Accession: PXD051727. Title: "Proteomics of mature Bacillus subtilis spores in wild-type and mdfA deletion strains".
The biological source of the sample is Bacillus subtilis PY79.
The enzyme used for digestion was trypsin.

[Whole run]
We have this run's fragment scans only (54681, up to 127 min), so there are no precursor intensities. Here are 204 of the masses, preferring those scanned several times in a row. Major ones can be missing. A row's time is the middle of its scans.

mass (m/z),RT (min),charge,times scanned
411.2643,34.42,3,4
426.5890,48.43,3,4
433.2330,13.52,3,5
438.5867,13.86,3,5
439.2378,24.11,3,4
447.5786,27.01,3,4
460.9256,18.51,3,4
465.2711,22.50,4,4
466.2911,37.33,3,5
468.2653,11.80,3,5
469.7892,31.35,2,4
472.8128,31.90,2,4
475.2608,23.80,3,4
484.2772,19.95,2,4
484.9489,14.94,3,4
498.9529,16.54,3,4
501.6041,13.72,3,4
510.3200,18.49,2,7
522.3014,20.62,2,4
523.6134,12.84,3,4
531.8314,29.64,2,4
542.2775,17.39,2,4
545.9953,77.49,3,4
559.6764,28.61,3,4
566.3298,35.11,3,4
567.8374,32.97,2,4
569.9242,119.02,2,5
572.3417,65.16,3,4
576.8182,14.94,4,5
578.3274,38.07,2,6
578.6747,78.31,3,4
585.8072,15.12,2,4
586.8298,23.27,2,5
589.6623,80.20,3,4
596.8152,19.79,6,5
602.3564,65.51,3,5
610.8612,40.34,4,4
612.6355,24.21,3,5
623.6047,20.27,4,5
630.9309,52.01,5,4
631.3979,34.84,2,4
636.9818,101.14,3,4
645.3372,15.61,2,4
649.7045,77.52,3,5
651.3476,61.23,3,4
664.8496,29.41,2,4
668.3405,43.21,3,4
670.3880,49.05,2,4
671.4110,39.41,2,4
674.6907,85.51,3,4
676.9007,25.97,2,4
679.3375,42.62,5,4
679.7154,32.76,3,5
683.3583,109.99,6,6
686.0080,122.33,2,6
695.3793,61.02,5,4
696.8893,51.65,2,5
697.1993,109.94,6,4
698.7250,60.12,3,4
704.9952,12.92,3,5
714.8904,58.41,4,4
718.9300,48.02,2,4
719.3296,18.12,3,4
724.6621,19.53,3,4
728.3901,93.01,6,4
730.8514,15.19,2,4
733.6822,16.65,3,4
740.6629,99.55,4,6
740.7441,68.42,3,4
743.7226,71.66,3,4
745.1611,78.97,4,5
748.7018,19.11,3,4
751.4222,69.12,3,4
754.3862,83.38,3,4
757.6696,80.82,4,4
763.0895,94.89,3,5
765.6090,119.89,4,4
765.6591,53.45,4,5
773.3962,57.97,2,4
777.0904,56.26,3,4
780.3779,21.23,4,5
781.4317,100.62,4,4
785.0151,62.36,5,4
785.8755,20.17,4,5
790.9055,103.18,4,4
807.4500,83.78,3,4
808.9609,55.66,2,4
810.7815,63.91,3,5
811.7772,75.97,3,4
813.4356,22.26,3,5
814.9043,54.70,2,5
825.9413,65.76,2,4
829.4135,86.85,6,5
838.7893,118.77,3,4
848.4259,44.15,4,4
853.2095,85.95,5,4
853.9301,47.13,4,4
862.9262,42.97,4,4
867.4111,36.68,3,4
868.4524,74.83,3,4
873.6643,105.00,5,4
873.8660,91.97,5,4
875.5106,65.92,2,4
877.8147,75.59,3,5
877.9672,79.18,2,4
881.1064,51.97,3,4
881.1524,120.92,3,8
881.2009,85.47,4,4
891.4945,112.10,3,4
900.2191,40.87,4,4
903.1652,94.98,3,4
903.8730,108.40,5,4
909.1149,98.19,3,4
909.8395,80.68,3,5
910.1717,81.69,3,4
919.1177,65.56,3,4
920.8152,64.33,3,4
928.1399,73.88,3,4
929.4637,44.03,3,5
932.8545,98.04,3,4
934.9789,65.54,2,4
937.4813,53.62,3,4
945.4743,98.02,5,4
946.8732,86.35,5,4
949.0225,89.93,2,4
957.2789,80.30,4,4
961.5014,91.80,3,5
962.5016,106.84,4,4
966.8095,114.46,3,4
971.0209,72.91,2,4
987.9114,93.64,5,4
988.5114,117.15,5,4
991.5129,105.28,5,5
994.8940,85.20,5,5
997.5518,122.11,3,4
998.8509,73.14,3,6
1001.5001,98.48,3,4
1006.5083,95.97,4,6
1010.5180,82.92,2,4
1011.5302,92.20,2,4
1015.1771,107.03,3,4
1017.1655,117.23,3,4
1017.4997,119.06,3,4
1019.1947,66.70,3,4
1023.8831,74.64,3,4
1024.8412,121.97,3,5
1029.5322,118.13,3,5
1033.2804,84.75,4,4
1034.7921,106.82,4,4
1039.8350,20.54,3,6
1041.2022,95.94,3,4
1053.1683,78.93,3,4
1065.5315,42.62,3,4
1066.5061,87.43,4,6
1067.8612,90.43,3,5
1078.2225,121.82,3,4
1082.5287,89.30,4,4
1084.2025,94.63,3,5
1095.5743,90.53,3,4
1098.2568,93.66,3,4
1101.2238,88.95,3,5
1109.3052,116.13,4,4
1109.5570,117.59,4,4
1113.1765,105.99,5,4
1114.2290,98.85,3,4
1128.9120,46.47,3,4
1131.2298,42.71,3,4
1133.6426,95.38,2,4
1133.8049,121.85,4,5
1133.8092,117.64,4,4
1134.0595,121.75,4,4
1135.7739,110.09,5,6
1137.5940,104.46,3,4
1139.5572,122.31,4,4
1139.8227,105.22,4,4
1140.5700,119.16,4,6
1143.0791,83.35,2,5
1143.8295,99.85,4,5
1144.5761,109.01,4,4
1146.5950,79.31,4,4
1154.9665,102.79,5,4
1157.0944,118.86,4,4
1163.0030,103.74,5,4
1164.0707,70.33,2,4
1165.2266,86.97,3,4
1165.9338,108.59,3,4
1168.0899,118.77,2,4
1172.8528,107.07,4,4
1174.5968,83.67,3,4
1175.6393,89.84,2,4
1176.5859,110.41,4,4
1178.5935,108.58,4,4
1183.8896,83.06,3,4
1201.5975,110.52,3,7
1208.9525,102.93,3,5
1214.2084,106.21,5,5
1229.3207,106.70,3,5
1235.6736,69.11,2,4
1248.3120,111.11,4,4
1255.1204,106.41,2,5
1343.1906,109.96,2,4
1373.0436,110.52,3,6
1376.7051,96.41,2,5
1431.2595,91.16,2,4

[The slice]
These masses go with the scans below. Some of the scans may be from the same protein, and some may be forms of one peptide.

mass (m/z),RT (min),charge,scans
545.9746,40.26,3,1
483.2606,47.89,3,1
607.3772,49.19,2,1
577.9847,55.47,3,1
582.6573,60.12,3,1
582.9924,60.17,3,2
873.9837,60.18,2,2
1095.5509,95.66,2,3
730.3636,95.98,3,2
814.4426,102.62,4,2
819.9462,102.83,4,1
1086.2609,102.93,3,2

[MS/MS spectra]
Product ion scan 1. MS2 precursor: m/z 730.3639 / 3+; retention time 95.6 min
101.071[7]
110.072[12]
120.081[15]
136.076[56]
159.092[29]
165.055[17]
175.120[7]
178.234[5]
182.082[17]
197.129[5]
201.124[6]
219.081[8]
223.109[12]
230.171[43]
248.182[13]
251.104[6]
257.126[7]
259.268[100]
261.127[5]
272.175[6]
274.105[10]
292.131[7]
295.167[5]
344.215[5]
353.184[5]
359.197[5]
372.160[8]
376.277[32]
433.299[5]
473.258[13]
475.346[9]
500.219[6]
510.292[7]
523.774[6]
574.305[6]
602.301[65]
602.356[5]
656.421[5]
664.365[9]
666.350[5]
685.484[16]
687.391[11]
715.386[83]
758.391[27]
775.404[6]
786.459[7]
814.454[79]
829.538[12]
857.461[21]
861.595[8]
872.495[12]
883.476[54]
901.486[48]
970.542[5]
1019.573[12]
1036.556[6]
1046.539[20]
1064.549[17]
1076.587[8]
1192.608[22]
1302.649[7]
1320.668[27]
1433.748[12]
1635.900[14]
Shortlist: {"[+229.1629]-NEELVSYQQLM[+15.9949]AGWIY": 0.99}
From: Nucleoside diphosphate kinase (ndk, P31103)
Peak labels: 182.082 (y(1)) | 295.167 (y(2)) | 344.215 (b(1)) | 473.258 (b(2)) | 602.301 (b(3)) | 715.386 (b(4)) | 814.454 (b(5)) | 901.486 (b(6)) | 1064.549 (b(7)) | 1192.608 (b(8)) | 1320.668 (b(9)) | 1433.748 (b(10)) | 883.476 (b(6)-H2O) | 1046.539 (b(7)-H2O) | 1302.649 (b(9)-H2O) | 574.305 (a(3)) | 687.391 (a(4)) | 786.459 (a(5)) | 1036.556 (a(7)) | 219.081 (int M[+15.9949]A) | 223.109 (int SY-CO) | 251.104 (int SY) | 257.126 (int QQ) | 261.127 (int LM[+15.9949]) | 292.131 (int YQ) | 101.071 (imm Q) | 136.076 (imm Y) | 159.092 (imm W) | 230.171 (intact tag)

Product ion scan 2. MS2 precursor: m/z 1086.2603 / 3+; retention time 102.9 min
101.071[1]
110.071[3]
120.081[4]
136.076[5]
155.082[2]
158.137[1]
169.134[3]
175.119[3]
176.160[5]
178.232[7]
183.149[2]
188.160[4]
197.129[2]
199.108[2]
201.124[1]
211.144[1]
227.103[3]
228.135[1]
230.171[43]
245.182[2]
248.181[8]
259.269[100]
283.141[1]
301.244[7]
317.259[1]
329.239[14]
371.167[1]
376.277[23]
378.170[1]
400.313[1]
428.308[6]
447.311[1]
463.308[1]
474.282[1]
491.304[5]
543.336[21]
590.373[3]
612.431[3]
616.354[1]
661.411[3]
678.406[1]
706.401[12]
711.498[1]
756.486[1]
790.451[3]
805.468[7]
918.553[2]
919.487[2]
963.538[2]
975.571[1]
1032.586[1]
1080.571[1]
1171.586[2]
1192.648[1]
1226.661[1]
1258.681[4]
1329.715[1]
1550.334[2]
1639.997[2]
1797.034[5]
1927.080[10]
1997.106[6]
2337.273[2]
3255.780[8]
Shortlist: {"[+229.1629]-VVDYVLGSFTK[+229.1629]EEAPEIEEAVDK[+229.1629] isolated at M+2": 0.99}
From: Peptidyl-tRNA hydrolase (pth, P37470)
Peak labels: 376.277 (y(1)) | 491.304 (y(2)) | 590.373 (y(3)) | 661.411 (y(4)) | 790.451 (y(5)) | 1032.586 (y(7)) | 1258.681 (y(9)) | 1329.715 (y(10)) | 329.239 (b(1)) | 428.308 (b(2)) | 543.336 (b(3)) | 706.401 (b(4)) | 805.468 (b(5)) | 918.553 (b(6)) | 975.571 (b(7)) | 1797.034 (b(12)) | 963.538 (b(13)^2) | 1997.106 (b(14)) | 474.282 (y(2)-NH3) | 301.244 (a(1)) | 400.313 (a(2)) | 678.406 (a(4)) | 378.170 (int VDY) | 616.354 (int K[+229.1629]EE) | 120.081 (imm F) | 136.076 (imm Y) | 230.171 (intact tag)

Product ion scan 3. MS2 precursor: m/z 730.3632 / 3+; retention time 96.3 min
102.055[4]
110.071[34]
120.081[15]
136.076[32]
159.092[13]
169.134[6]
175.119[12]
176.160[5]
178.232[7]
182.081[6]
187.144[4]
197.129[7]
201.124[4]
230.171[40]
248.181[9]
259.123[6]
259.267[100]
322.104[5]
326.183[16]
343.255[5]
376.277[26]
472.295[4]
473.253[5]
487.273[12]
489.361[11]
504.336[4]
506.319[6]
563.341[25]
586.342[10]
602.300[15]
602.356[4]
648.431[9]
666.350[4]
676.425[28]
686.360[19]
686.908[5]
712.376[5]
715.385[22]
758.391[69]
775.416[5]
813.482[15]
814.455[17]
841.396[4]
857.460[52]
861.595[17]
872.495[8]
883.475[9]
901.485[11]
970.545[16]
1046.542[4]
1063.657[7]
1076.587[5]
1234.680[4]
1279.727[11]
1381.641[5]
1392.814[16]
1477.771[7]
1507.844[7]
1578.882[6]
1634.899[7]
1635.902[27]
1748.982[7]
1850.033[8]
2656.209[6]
The same precursor as scan 1. The peaks in common include that scan's b(2), b(3), b(4), b(5), b(6) and y(1).
Shortlist: {"[+229.1629]-NEELVSYQQLM[+15.9949]AGWIY": 0.90}
From: Nucleoside diphosphate kinase (ndk, P31103)
Peak labels: 182.081 (y(1)) | 473.253 (b(2)) | 602.300 (b(3)) | 715.385 (b(4)) | 814.455 (b(5)) | 901.485 (b(6)) | 883.475 (b(6)-H2O) | 1046.542 (b(7)-H2O) | 102.055 (imm E) | 136.076 (imm Y) | 159.092 (imm W) | 230.171 (intact tag)

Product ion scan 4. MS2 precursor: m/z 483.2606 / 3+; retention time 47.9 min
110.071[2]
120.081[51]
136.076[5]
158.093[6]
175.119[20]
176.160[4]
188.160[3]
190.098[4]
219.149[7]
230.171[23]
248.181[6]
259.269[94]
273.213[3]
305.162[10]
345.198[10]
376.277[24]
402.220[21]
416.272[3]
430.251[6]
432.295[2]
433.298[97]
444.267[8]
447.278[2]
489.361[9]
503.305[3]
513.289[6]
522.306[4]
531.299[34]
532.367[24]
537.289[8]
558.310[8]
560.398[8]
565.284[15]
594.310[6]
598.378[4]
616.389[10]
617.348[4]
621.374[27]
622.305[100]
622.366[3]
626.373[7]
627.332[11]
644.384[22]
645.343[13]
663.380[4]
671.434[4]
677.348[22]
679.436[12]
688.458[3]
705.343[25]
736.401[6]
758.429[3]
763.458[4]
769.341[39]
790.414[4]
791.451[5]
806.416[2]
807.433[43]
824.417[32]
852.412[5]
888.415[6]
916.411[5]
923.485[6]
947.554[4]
Shortlist: {"[+229.1629]-GDYGM[+15.9949]FVGK[+229.1629]": 0.99}
From: Nucleoside diphosphate kinase (ndk, P31103)
Peak labels: 376.277 (y(1)) | 433.298 (y(2)) | 532.367 (y(3)) | 679.436 (y(4)) | 402.220 (b(2)) | 565.284 (b(3)) | 622.305 (b(4)) | 769.341 (b(5)) | 916.411 (b(6)) | 416.272 (y(2)-NH3) | 705.343 (b(5)-CH4SO) | 852.412 (b(6)-CH4SO) | 537.289 (a(3)) | 594.310 (a(4)) | 888.415 (a(6)) | 120.081 (imm F) | 136.076 (imm Y) | 230.171 (intact tag)

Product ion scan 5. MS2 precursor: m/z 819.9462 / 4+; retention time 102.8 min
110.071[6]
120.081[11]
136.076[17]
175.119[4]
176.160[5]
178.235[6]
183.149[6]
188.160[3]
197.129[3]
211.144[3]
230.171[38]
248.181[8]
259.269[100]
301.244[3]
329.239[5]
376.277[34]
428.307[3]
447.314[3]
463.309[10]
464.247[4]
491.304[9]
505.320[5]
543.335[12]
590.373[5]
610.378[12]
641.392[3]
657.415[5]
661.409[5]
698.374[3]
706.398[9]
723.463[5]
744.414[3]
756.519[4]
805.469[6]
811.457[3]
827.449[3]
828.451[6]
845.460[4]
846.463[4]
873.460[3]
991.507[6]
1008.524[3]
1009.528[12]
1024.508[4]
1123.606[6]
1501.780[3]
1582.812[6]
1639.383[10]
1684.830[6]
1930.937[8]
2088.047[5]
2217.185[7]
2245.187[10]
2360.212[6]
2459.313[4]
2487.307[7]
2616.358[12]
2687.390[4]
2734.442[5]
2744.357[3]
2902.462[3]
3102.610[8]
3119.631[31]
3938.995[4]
Shortlist: {"[+229.1629]-VVDYVLGSFTK[+229.1629]EEAPEIEEAVDK[+229.1629] and a sodium ion in place of a proton (+21.982 Da), position not fixed by the fragments": 0.90}
From: Peptidyl-tRNA hydrolase (pth, P37470)
Peak labels: 376.277 (y(1)) | 491.304 (y(2)) | 590.373 (y(3)) | 661.409 (y(4)) | 2734.442 (y(20)) | 329.239 (b(1)) | 428.307 (b(2)) | 543.335 (b(3)) | 706.398 (b(4)) | 805.469 (b(5)) | 2245.187 (b(16)) | 2487.307 (b(18)) | 2616.358 (b(19)) | 2687.390 (b(20)) | 301.244 (a(1)) | 2217.185 (a(16)) | 2459.313 (a(18)) | 120.081 (imm F) | 136.076 (imm Y) | 230.171 (intact tag)

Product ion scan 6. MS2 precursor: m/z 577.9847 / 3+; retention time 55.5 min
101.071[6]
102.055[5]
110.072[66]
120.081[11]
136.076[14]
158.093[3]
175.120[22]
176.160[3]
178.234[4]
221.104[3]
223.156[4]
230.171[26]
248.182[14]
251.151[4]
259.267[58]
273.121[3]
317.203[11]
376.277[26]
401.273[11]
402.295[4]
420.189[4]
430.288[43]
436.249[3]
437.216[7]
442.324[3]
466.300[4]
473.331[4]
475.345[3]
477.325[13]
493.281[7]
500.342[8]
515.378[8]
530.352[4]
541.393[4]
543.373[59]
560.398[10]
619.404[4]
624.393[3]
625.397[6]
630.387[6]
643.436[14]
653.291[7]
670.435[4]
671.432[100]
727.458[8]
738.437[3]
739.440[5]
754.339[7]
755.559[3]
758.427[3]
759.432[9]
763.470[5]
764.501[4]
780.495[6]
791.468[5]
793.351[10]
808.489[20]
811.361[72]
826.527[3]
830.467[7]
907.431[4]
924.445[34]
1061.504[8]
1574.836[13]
Shortlist: {"[+229.1629]-SLIQHLGTSEFDR": 0.90}
From: Peptidyl-tRNA hydrolase (pth, P37470)
Peak labels: 175.120 (y(1)) | 437.216 (y(3)) | 653.291 (y(5)) | 754.339 (y(6)) | 811.361 (y(7)) | 924.445 (y(8)) | 1061.504 (y(9)) | 317.203 (b(1)) | 430.288 (b(2)) | 543.373 (b(3)) | 671.432 (b(4)) | 808.489 (b(5)) | 158.093 (y(1)-NH3) | 273.121 (y(2)-NH3) | 420.189 (y(3)-NH3) | 793.351 (y(7)-H2O) | 791.468 (b(5)-NH3) | 402.295 (a(2)) | 515.378 (a(3)) | 643.436 (a(4)) | 780.495 (a(5)) | 223.156 (int HL-CO) | 251.151 (int HL) | 101.071 (imm Q) | 102.055 (imm E) | 110.072 (imm H) | 120.081 (imm F) | 230.171 (intact tag)

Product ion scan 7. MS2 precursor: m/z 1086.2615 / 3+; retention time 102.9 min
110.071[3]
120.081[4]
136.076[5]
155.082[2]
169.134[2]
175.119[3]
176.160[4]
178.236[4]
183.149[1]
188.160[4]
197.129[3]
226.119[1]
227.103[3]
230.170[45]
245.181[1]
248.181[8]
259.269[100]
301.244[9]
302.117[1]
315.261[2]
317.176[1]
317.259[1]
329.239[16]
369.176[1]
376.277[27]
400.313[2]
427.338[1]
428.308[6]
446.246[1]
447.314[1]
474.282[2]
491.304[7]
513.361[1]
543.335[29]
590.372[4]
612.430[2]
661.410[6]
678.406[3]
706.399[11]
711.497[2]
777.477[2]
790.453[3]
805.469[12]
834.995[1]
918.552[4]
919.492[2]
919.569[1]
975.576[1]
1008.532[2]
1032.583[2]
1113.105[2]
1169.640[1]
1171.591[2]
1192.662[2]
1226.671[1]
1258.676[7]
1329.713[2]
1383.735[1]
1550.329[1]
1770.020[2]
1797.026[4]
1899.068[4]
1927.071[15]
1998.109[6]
Shortlist: {"[+229.1629]-VVDYVLGSFTK[+229.1629]EEAPEIEEAVDK[+229.1629] isolated at M+2": 0.99}
From: Peptidyl-tRNA hydrolase (pth, P37470)
Peak labels: 376.277 (y(1)) | 491.304 (y(2)) | 590.372 (y(3)) | 661.410 (y(4)) | 790.453 (y(5)) | 919.492 (y(6)) | 1032.583 (y(7)) | 1258.676 (y(9)) | 1329.713 (y(10)) | 329.239 (b(1)) | 428.308 (b(2)) | 543.335 (b(3)) | 706.399 (b(4)) | 805.469 (b(5)) | 918.552 (b(6)) | 975.576 (b(7)) | 1797.026 (b(12)) | 474.282 (y(2)-NH3) | 301.244 (a(1)) | 400.313 (a(2)) | 678.406 (a(4)) | 777.477 (a(5)) | 227.103 (int PE) | 120.081 (imm F) | 136.076 (imm Y) | 230.170 (intact tag)

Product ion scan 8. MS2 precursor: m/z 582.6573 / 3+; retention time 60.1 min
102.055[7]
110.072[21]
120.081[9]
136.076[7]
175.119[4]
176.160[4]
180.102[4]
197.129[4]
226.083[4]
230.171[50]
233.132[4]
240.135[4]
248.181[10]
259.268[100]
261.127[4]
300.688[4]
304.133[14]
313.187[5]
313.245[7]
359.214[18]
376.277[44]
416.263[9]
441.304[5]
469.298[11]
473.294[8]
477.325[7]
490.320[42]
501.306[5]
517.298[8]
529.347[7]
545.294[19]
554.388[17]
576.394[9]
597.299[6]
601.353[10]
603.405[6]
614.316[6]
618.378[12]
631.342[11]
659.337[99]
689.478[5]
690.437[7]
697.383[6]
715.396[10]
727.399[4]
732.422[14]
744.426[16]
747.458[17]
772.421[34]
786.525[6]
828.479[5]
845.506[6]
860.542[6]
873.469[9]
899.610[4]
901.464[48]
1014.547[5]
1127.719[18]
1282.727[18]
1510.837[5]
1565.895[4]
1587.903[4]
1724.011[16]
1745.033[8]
Shortlist: {"[+229.1629]-EWNIELNQNK[+229.1629]": 0.99}
From: Peptidyl-tRNA hydrolase (pth, P37470)
Peak labels: 376.277 (y(1)) | 490.320 (y(2)) | 618.378 (y(3)) | 732.422 (y(4)) | 845.506 (y(5)) | 359.214 (b(1)) | 545.294 (b(2)) | 659.337 (b(3)) | 772.421 (b(4)) | 901.464 (b(5)) | 1014.547 (b(6)) | 473.294 (y(2)-NH3) | 601.353 (y(3)-NH3) | 715.396 (y(4)-NH3) | 828.479 (y(5)-NH3) | 517.298 (a(2)) | 631.342 (a(3)) | 744.426 (a(4)) | 873.469 (a(5)) | 102.055 (imm E) | 230.171 (intact tag)

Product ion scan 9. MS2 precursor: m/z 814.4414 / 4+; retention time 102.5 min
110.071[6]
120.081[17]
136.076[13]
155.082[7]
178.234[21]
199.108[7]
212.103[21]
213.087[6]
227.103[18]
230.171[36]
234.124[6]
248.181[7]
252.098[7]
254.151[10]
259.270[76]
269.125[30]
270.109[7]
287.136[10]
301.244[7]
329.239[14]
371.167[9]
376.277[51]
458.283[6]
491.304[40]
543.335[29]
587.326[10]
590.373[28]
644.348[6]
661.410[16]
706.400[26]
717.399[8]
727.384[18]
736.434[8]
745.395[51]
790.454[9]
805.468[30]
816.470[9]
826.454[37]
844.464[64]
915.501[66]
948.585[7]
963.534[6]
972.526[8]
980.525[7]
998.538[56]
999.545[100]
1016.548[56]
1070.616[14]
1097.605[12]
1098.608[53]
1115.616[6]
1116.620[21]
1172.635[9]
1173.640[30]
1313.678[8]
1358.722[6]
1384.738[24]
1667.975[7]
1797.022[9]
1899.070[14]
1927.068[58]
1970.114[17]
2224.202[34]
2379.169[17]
Compared with scan 5, the neutral mass is about 22.02 Da lighter. The peaks in common include that scan's b(1), b(3), b(4), b(5), y(1), y(2), y(3) and y(4).
Shortlist: {"[+229.1629]-VVDYVLGSFTK[+229.1629]EEAPEIEEAVDK[+229.1629]": 0.90}
From: Peptidyl-tRNA hydrolase (pth, P37470)
Peak labels: 376.277 (y(1)) | 491.304 (y(2)) | 590.373 (y(3)) | 661.410 (y(4)) | 790.454 (y(5)) | 329.239 (b(1)) | 543.335 (b(3)) | 706.400 (b(4)) | 805.468 (b(5)) | 1667.975 (b(11)) | 1797.022 (b(12)) | 963.534 (b(13)^2) | 301.244 (a(1)) | 717.399 (int TK[+229.1629]EE) | 120.081 (imm F) | 136.076 (imm Y) | 230.171 (intact tag)

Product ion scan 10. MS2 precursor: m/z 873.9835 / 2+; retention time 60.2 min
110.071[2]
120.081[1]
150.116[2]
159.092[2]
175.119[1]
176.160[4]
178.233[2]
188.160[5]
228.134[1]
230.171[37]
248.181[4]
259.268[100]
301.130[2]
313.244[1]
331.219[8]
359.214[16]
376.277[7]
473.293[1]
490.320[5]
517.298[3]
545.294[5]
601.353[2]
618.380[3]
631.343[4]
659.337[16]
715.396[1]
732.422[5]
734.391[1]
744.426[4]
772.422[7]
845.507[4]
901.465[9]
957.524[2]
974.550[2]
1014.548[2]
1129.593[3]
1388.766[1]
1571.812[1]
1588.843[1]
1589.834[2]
Shortlist: {"[+229.1629]-EWNIELNQNK[+229.1629] isolated at M+1": 0.99}
From: Peptidyl-tRNA hydrolase (pth, P37470)
Peak labels: 376.277 (y(1)) | 490.320 (y(2)) | 618.380 (y(3)) | 732.422 (y(4)) | 845.507 (y(5)) | 974.550 (y(6)) | 359.214 (b(1)) | 545.294 (b(2)) | 659.337 (b(3)) | 772.422 (b(4)) | 901.465 (b(5)) | 1014.548 (b(6)) | 473.293 (y(2)-NH3) | 601.353 (y(3)-NH3) | 715.396 (y(4)-NH3) | 957.524 (y(6)-NH3) | 331.219 (a(1)) | 517.298 (a(2)) | 631.343 (a(3)) | 744.426 (a(4)) | 159.092 (imm W) | 230.171 (intact tag)

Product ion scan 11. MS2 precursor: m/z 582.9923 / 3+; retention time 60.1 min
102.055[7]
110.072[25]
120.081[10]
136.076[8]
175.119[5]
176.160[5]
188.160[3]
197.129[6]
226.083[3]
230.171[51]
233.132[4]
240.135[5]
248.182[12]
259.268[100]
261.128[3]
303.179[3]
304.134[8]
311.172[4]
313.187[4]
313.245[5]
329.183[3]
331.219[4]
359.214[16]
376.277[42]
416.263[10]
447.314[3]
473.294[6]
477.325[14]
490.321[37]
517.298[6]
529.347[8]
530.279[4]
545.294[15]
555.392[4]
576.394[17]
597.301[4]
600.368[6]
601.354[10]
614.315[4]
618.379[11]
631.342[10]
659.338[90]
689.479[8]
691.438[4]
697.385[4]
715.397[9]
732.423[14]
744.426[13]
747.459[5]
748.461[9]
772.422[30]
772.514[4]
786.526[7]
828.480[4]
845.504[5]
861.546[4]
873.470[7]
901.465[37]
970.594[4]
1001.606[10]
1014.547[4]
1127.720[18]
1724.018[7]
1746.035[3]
Shortlist: {"[+229.1629]-EWNIELNQNK[+229.1629] isolated at M+1": 0.99}
From: Peptidyl-tRNA hydrolase (pth, P37470)
Peak labels: 376.277 (y(1)) | 490.321 (y(2)) | 618.379 (y(3)) | 732.423 (y(4)) | 845.504 (y(5)) | 359.214 (b(1)) | 545.294 (b(2)) | 659.338 (b(3)) | 772.422 (b(4)) | 901.465 (b(5)) | 1014.547 (b(6)) | 473.294 (y(2)-NH3) | 600.368 (y(3)-H2O) | 601.354 (y(3)-NH3) | 715.397 (y(4)-NH3) | 828.480 (y(5)-NH3) | 331.219 (a(1)) | 517.298 (a(2)) | 631.342 (a(3)) | 744.426 (a(4)) | 873.470 (a(5)) | 102.055 (imm E) | 230.171 (intact tag)

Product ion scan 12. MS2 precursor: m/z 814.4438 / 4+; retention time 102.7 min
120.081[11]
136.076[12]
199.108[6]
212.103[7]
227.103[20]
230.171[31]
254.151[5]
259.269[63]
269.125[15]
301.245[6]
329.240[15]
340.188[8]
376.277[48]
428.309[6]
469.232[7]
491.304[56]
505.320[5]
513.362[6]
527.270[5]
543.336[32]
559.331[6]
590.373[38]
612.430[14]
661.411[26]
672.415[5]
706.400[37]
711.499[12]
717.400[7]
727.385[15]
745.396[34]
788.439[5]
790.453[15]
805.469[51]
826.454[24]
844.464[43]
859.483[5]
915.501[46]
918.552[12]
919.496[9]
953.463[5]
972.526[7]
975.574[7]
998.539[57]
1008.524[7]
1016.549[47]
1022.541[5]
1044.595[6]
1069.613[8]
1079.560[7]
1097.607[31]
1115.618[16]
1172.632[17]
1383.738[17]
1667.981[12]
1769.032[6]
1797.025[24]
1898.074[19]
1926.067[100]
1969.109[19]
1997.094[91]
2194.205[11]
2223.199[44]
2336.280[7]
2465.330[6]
The same precursor as scan 9 and at about the same time. Shared peaks include scan 9's b(5), b(11), b(12), y(1), y(2), y(3), y(4) and y(5).
Shortlist: {"[+229.1629]-VVDYVLGSFTK[+229.1629]EEAPEIEEAVDK[+229.1629]": 0.99}
From: Peptidyl-tRNA hydrolase (pth, P37470)
Peak labels: 376.277 (y(1)) | 491.304 (y(2)) | 590.373 (y(3)) | 661.411 (y(4)) | 790.453 (y(5)) | 919.496 (y(6)) | 329.240 (b(1)) | 428.309 (b(2)) | 543.336 (b(3)) | 706.400 (b(4)) | 805.469 (b(5)) | 918.552 (b(6)) | 975.574 (b(7)) | 1667.981 (b(11)) | 1797.025 (b(12)) | 1926.067 (b(13)) | 1997.094 (b(14)) | 2223.199 (b(16)) | 2336.280 (b(17)) | 2465.330 (b(18)) | 1044.595 (b(8)-H2O) | 301.245 (a(1)) | 1769.032 (a(12)) | 1898.074 (a(13)) | 1969.109 (a(14)) | 199.108 (int PE-CO) | 227.103 (int PE) | 340.188 (int PEI) | 469.232 (int PEIE) | 717.400 (int TK[+229.1629]EE) | 120.081 (imm F) | 136.076 (imm Y) | 230.171 (intact tag)

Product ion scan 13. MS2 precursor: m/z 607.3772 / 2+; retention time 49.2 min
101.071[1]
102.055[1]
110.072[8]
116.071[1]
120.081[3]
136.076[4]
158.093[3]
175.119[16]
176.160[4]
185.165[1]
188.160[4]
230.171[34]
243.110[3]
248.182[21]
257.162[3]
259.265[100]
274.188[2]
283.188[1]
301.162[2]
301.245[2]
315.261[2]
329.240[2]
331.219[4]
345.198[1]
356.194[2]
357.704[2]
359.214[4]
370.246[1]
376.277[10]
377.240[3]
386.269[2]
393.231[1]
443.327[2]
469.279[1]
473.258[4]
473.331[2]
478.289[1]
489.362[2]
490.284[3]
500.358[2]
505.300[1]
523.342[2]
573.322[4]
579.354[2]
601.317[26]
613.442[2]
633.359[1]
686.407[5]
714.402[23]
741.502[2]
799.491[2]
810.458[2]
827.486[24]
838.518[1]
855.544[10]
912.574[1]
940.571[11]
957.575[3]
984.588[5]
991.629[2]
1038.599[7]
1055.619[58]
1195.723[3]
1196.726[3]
Shortlist: {"[+229.1629]-ENQILLVR": 0.99}
From: Putative ADP-ribose pyrophosphatase YjhB (yjhB, C0SPC3)
Peak labels: 175.119 (y(1)) | 274.188 (y(2)) | 500.358 (y(4)) | 613.442 (y(5)) | 741.502 (y(6)) | 855.544 (y(7)) | 359.214 (b(1)) | 473.258 (b(2)) | 601.317 (b(3)) | 714.402 (b(4)) | 827.486 (b(5)) | 940.571 (b(6)) | 158.093 (y(1)-NH3) | 257.162 (y(2)-NH3) | 370.246 (y(3)-NH3) | 838.518 (y(7)-NH3) | 810.458 (b(5)-NH3) | 331.219 (a(1)) | 573.322 (a(3)) | 686.407 (a(4)) | 799.491 (a(5)) | 912.574 (a(6)) | 356.194 (int NQI) | 469.279 (int NQIL) | 101.071 (imm Q) | 102.055 (imm E) | 230.171 (intact tag)

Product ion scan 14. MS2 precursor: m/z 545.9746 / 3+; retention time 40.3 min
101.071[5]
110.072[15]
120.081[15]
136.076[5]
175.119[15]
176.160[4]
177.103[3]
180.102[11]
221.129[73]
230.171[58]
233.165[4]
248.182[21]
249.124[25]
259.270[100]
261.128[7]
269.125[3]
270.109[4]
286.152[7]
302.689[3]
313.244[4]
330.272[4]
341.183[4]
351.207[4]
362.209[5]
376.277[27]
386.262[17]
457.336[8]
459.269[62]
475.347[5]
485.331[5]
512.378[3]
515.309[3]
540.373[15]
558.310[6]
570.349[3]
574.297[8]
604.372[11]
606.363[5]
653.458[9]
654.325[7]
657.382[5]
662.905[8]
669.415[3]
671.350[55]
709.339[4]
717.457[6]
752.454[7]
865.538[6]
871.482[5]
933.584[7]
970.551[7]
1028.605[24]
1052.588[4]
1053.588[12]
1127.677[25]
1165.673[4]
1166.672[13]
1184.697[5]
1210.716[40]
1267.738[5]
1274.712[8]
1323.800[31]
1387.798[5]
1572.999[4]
Shortlist: {"TFIM[+15.9949]VK[+229.1629]PDGVQR": 0.99}
From: Nucleoside diphosphate kinase (ndk, P31103)
Peak labels: 175.119 (y(1)) | 459.269 (y(4)) | 574.297 (y(5)) | 671.350 (y(6)) | 1028.605 (y(7)) | 1127.677 (y(8)) | 1274.712 (y(9)) | 1387.798 (y(10)) | 249.124 (b(2)) | 362.209 (b(3)) | 286.152 (y(2)-NH3) | 654.325 (y(6)-NH3) | 1210.716 (y(9)-CH4SO) | 1323.800 (y(10)-CH4SO) | 221.129 (a(2)) | 270.109 (int PDG) | 570.349 (int K[+229.1629]PD) | 604.372 (int M[+15.9949]VK[+229.1629]) | 669.415 (int VK[+229.1629]PD) | 717.457 (int IM[+15.9949]VK[+229.1629]) | 101.071 (imm Q) | 120.081 (imm F) | 230.171 (intact tag)

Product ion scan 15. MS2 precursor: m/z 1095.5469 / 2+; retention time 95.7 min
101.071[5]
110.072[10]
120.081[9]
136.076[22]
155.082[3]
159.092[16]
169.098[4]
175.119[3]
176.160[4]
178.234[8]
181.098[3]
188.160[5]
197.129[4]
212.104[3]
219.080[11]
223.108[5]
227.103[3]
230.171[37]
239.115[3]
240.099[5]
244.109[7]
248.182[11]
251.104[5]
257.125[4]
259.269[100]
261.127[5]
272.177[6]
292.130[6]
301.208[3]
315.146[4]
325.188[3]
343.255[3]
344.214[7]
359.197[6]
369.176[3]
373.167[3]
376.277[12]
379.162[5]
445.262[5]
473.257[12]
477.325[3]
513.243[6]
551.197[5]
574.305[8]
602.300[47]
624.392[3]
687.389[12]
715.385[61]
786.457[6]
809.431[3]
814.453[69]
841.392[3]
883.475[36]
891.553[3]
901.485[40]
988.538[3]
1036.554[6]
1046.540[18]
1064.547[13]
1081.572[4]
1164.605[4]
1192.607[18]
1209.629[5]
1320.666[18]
Shortlist: {"[+229.1629]-NEELVSYQQLM[+15.9949]AGWIY isolated at M+1": 0.85, "[+229.1629]-NEELVSYQQLMAGW[+15.9949]IY isolated at M+1": 0.10}
From: Nucleoside diphosphate kinase (ndk, P31103)
Peak labels (first sequence): 344.214 (b(1)) | 473.257 (b(2)) | 602.300 (b(3)) | 715.385 (b(4)) | 814.453 (b(5)) | 901.485 (b(6)) | 1064.547 (b(7)) | 1192.607 (b(8)) | 1320.666 (b(9)) | 883.475 (b(6)-H2O) | 1046.540 (b(7)-H2O) | 445.262 (a(2)) | 574.305 (a(3)) | 687.389 (a(4)) | 786.457 (a(5)) | 1036.554 (a(7)) | 219.080 (int M[+15.9949]A) | 223.108 (int SY-CO) | 244.109 (int GW) | 251.104 (int SY) | 257.125 (int QQ) | 261.127 (int LM[+15.9949]) | 292.130 (int YQ) | 315.146 (int AGW) | 379.162 (int SYQ) | 101.071 (imm Q) | 136.076 (imm Y) | 159.092 (imm W) | 230.171 (intact tag)

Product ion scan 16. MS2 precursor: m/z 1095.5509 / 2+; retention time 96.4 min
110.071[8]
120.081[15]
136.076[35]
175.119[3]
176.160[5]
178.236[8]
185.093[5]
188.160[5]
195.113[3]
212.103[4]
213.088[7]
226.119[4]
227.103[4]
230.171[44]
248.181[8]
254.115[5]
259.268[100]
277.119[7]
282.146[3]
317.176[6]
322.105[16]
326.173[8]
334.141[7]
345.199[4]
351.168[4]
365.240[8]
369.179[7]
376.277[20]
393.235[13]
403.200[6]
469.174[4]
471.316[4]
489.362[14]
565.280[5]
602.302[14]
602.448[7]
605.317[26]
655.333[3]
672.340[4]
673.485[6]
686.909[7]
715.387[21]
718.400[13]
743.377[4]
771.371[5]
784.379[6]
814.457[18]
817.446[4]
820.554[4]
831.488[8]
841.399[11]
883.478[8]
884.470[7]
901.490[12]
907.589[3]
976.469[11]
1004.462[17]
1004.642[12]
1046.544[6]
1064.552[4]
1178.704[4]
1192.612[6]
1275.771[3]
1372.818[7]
Shortlist: {"[+229.1629]-NEELVSYQQLM[+15.9949]AGWIY isolated at M+1": 0.55, "[+229.1629]-NEELVSYQQLMAGW[+15.9949]IY isolated at M+1": 0.10}
From: Nucleoside diphosphate kinase (ndk, P31103), if the peptide is right
Peak labels (first sequence): 602.302 (b(3)) | 715.387 (b(4)) | 814.457 (b(5)) | 901.490 (b(6)) | 1064.552 (b(7)) | 1192.612 (b(8)) | 883.478 (b(6)-H2O) | 884.470 (b(6)-NH3) | 1046.544 (b(7)-H2O) | 136.076 (imm Y) | 230.171 (intact tag)

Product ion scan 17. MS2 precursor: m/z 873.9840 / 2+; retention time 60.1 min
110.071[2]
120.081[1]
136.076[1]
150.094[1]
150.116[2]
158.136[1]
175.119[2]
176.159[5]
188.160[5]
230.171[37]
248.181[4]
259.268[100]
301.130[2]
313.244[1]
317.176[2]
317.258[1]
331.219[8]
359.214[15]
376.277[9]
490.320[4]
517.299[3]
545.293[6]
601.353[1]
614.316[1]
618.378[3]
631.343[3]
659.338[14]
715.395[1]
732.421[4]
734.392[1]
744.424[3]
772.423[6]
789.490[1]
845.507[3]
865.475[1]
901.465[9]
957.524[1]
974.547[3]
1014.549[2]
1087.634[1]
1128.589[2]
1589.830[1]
Shortlist: {"[+229.1629]-EWNIELNQNK[+229.1629] isolated at M+1": 0.99}
From: Peptidyl-tRNA hydrolase (pth, P37470)
Peak labels: 376.277 (y(1)) | 490.320 (y(2)) | 618.378 (y(3)) | 732.421 (y(4)) | 845.507 (y(5)) | 974.547 (y(6)) | 1087.634 (y(7)) | 359.214 (b(1)) | 545.293 (b(2)) | 659.338 (b(3)) | 772.423 (b(4)) | 901.465 (b(5)) | 1014.549 (b(6)) | 1128.589 (b(7)) | 601.353 (y(3)-NH3) | 715.395 (y(4)-NH3) | 957.524 (y(6)-NH3) | 331.219 (a(1)) | 517.299 (a(2)) | 631.343 (a(3)) | 744.424 (a(4)) | 230.171 (intact tag)

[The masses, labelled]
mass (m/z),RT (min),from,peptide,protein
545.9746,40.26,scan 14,TFIM[+15.9949]VK[+229.1629]PDGVQR,ndk
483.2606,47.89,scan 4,[+229.1629]-GDYGM[+15.9949]FVGK[+229.1629],ndk
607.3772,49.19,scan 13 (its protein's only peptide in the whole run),[+229.1629]-ENQILLVR,yjhB (rests on one peptide)
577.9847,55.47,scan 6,[+229.1629]-SLIQHLGTSEFDR,pth
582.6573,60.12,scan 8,[+229.1629]-EWNIELNQNK[+229.1629],pth
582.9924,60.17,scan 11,[+229.1629]-EWNIELNQNK[+229.1629] isolated at M+1,pth
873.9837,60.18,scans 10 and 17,[+229.1629]-EWNIELNQNK[+229.1629] isolated at M+1,pth
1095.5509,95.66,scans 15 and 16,[+229.1629]-NEELVSYQQLM[+15.9949]AGWIY isolated at M+1 (site uncertain),ndk
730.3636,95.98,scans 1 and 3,[+229.1629]-NEELVSYQQLM[+15.9949]AGWIY,ndk
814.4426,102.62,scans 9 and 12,[+229.1629]-VVDYVLGSFTK[+229.1629]EEAPEIEEAVDK[+229.1629],pth
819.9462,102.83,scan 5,[+229.1629]-VVDYVLGSFTK[+229.1629]EEAPEIEEAVDK[+229.1629] with a sodium ion in place of a proton (+21.982 Da) (unlocalised),pth
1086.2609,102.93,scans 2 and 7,[+229.1629]-VVDYVLGSFTK[+229.1629]EEAPEIEEAVDK[+229.1629] isolated at M+2,pth

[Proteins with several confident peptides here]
- Scans 1, 3, 4, 14 and 15: 3 peptides of Nucleoside diphosphate kinase (ndk, P31103). These scans cover residues 5-16, 104-112 and 134-149 of its 149 residues. Scan 16 may belong here too.
- Scans 2, 5, 6, 7, 8, 9, 10, 11, 12 and 17: 3 peptides of Peptidyl-tRNA hydrolase (pth, P37470). These scans cover residues 32-41, 116-128 and 142-164 of its 188 residues.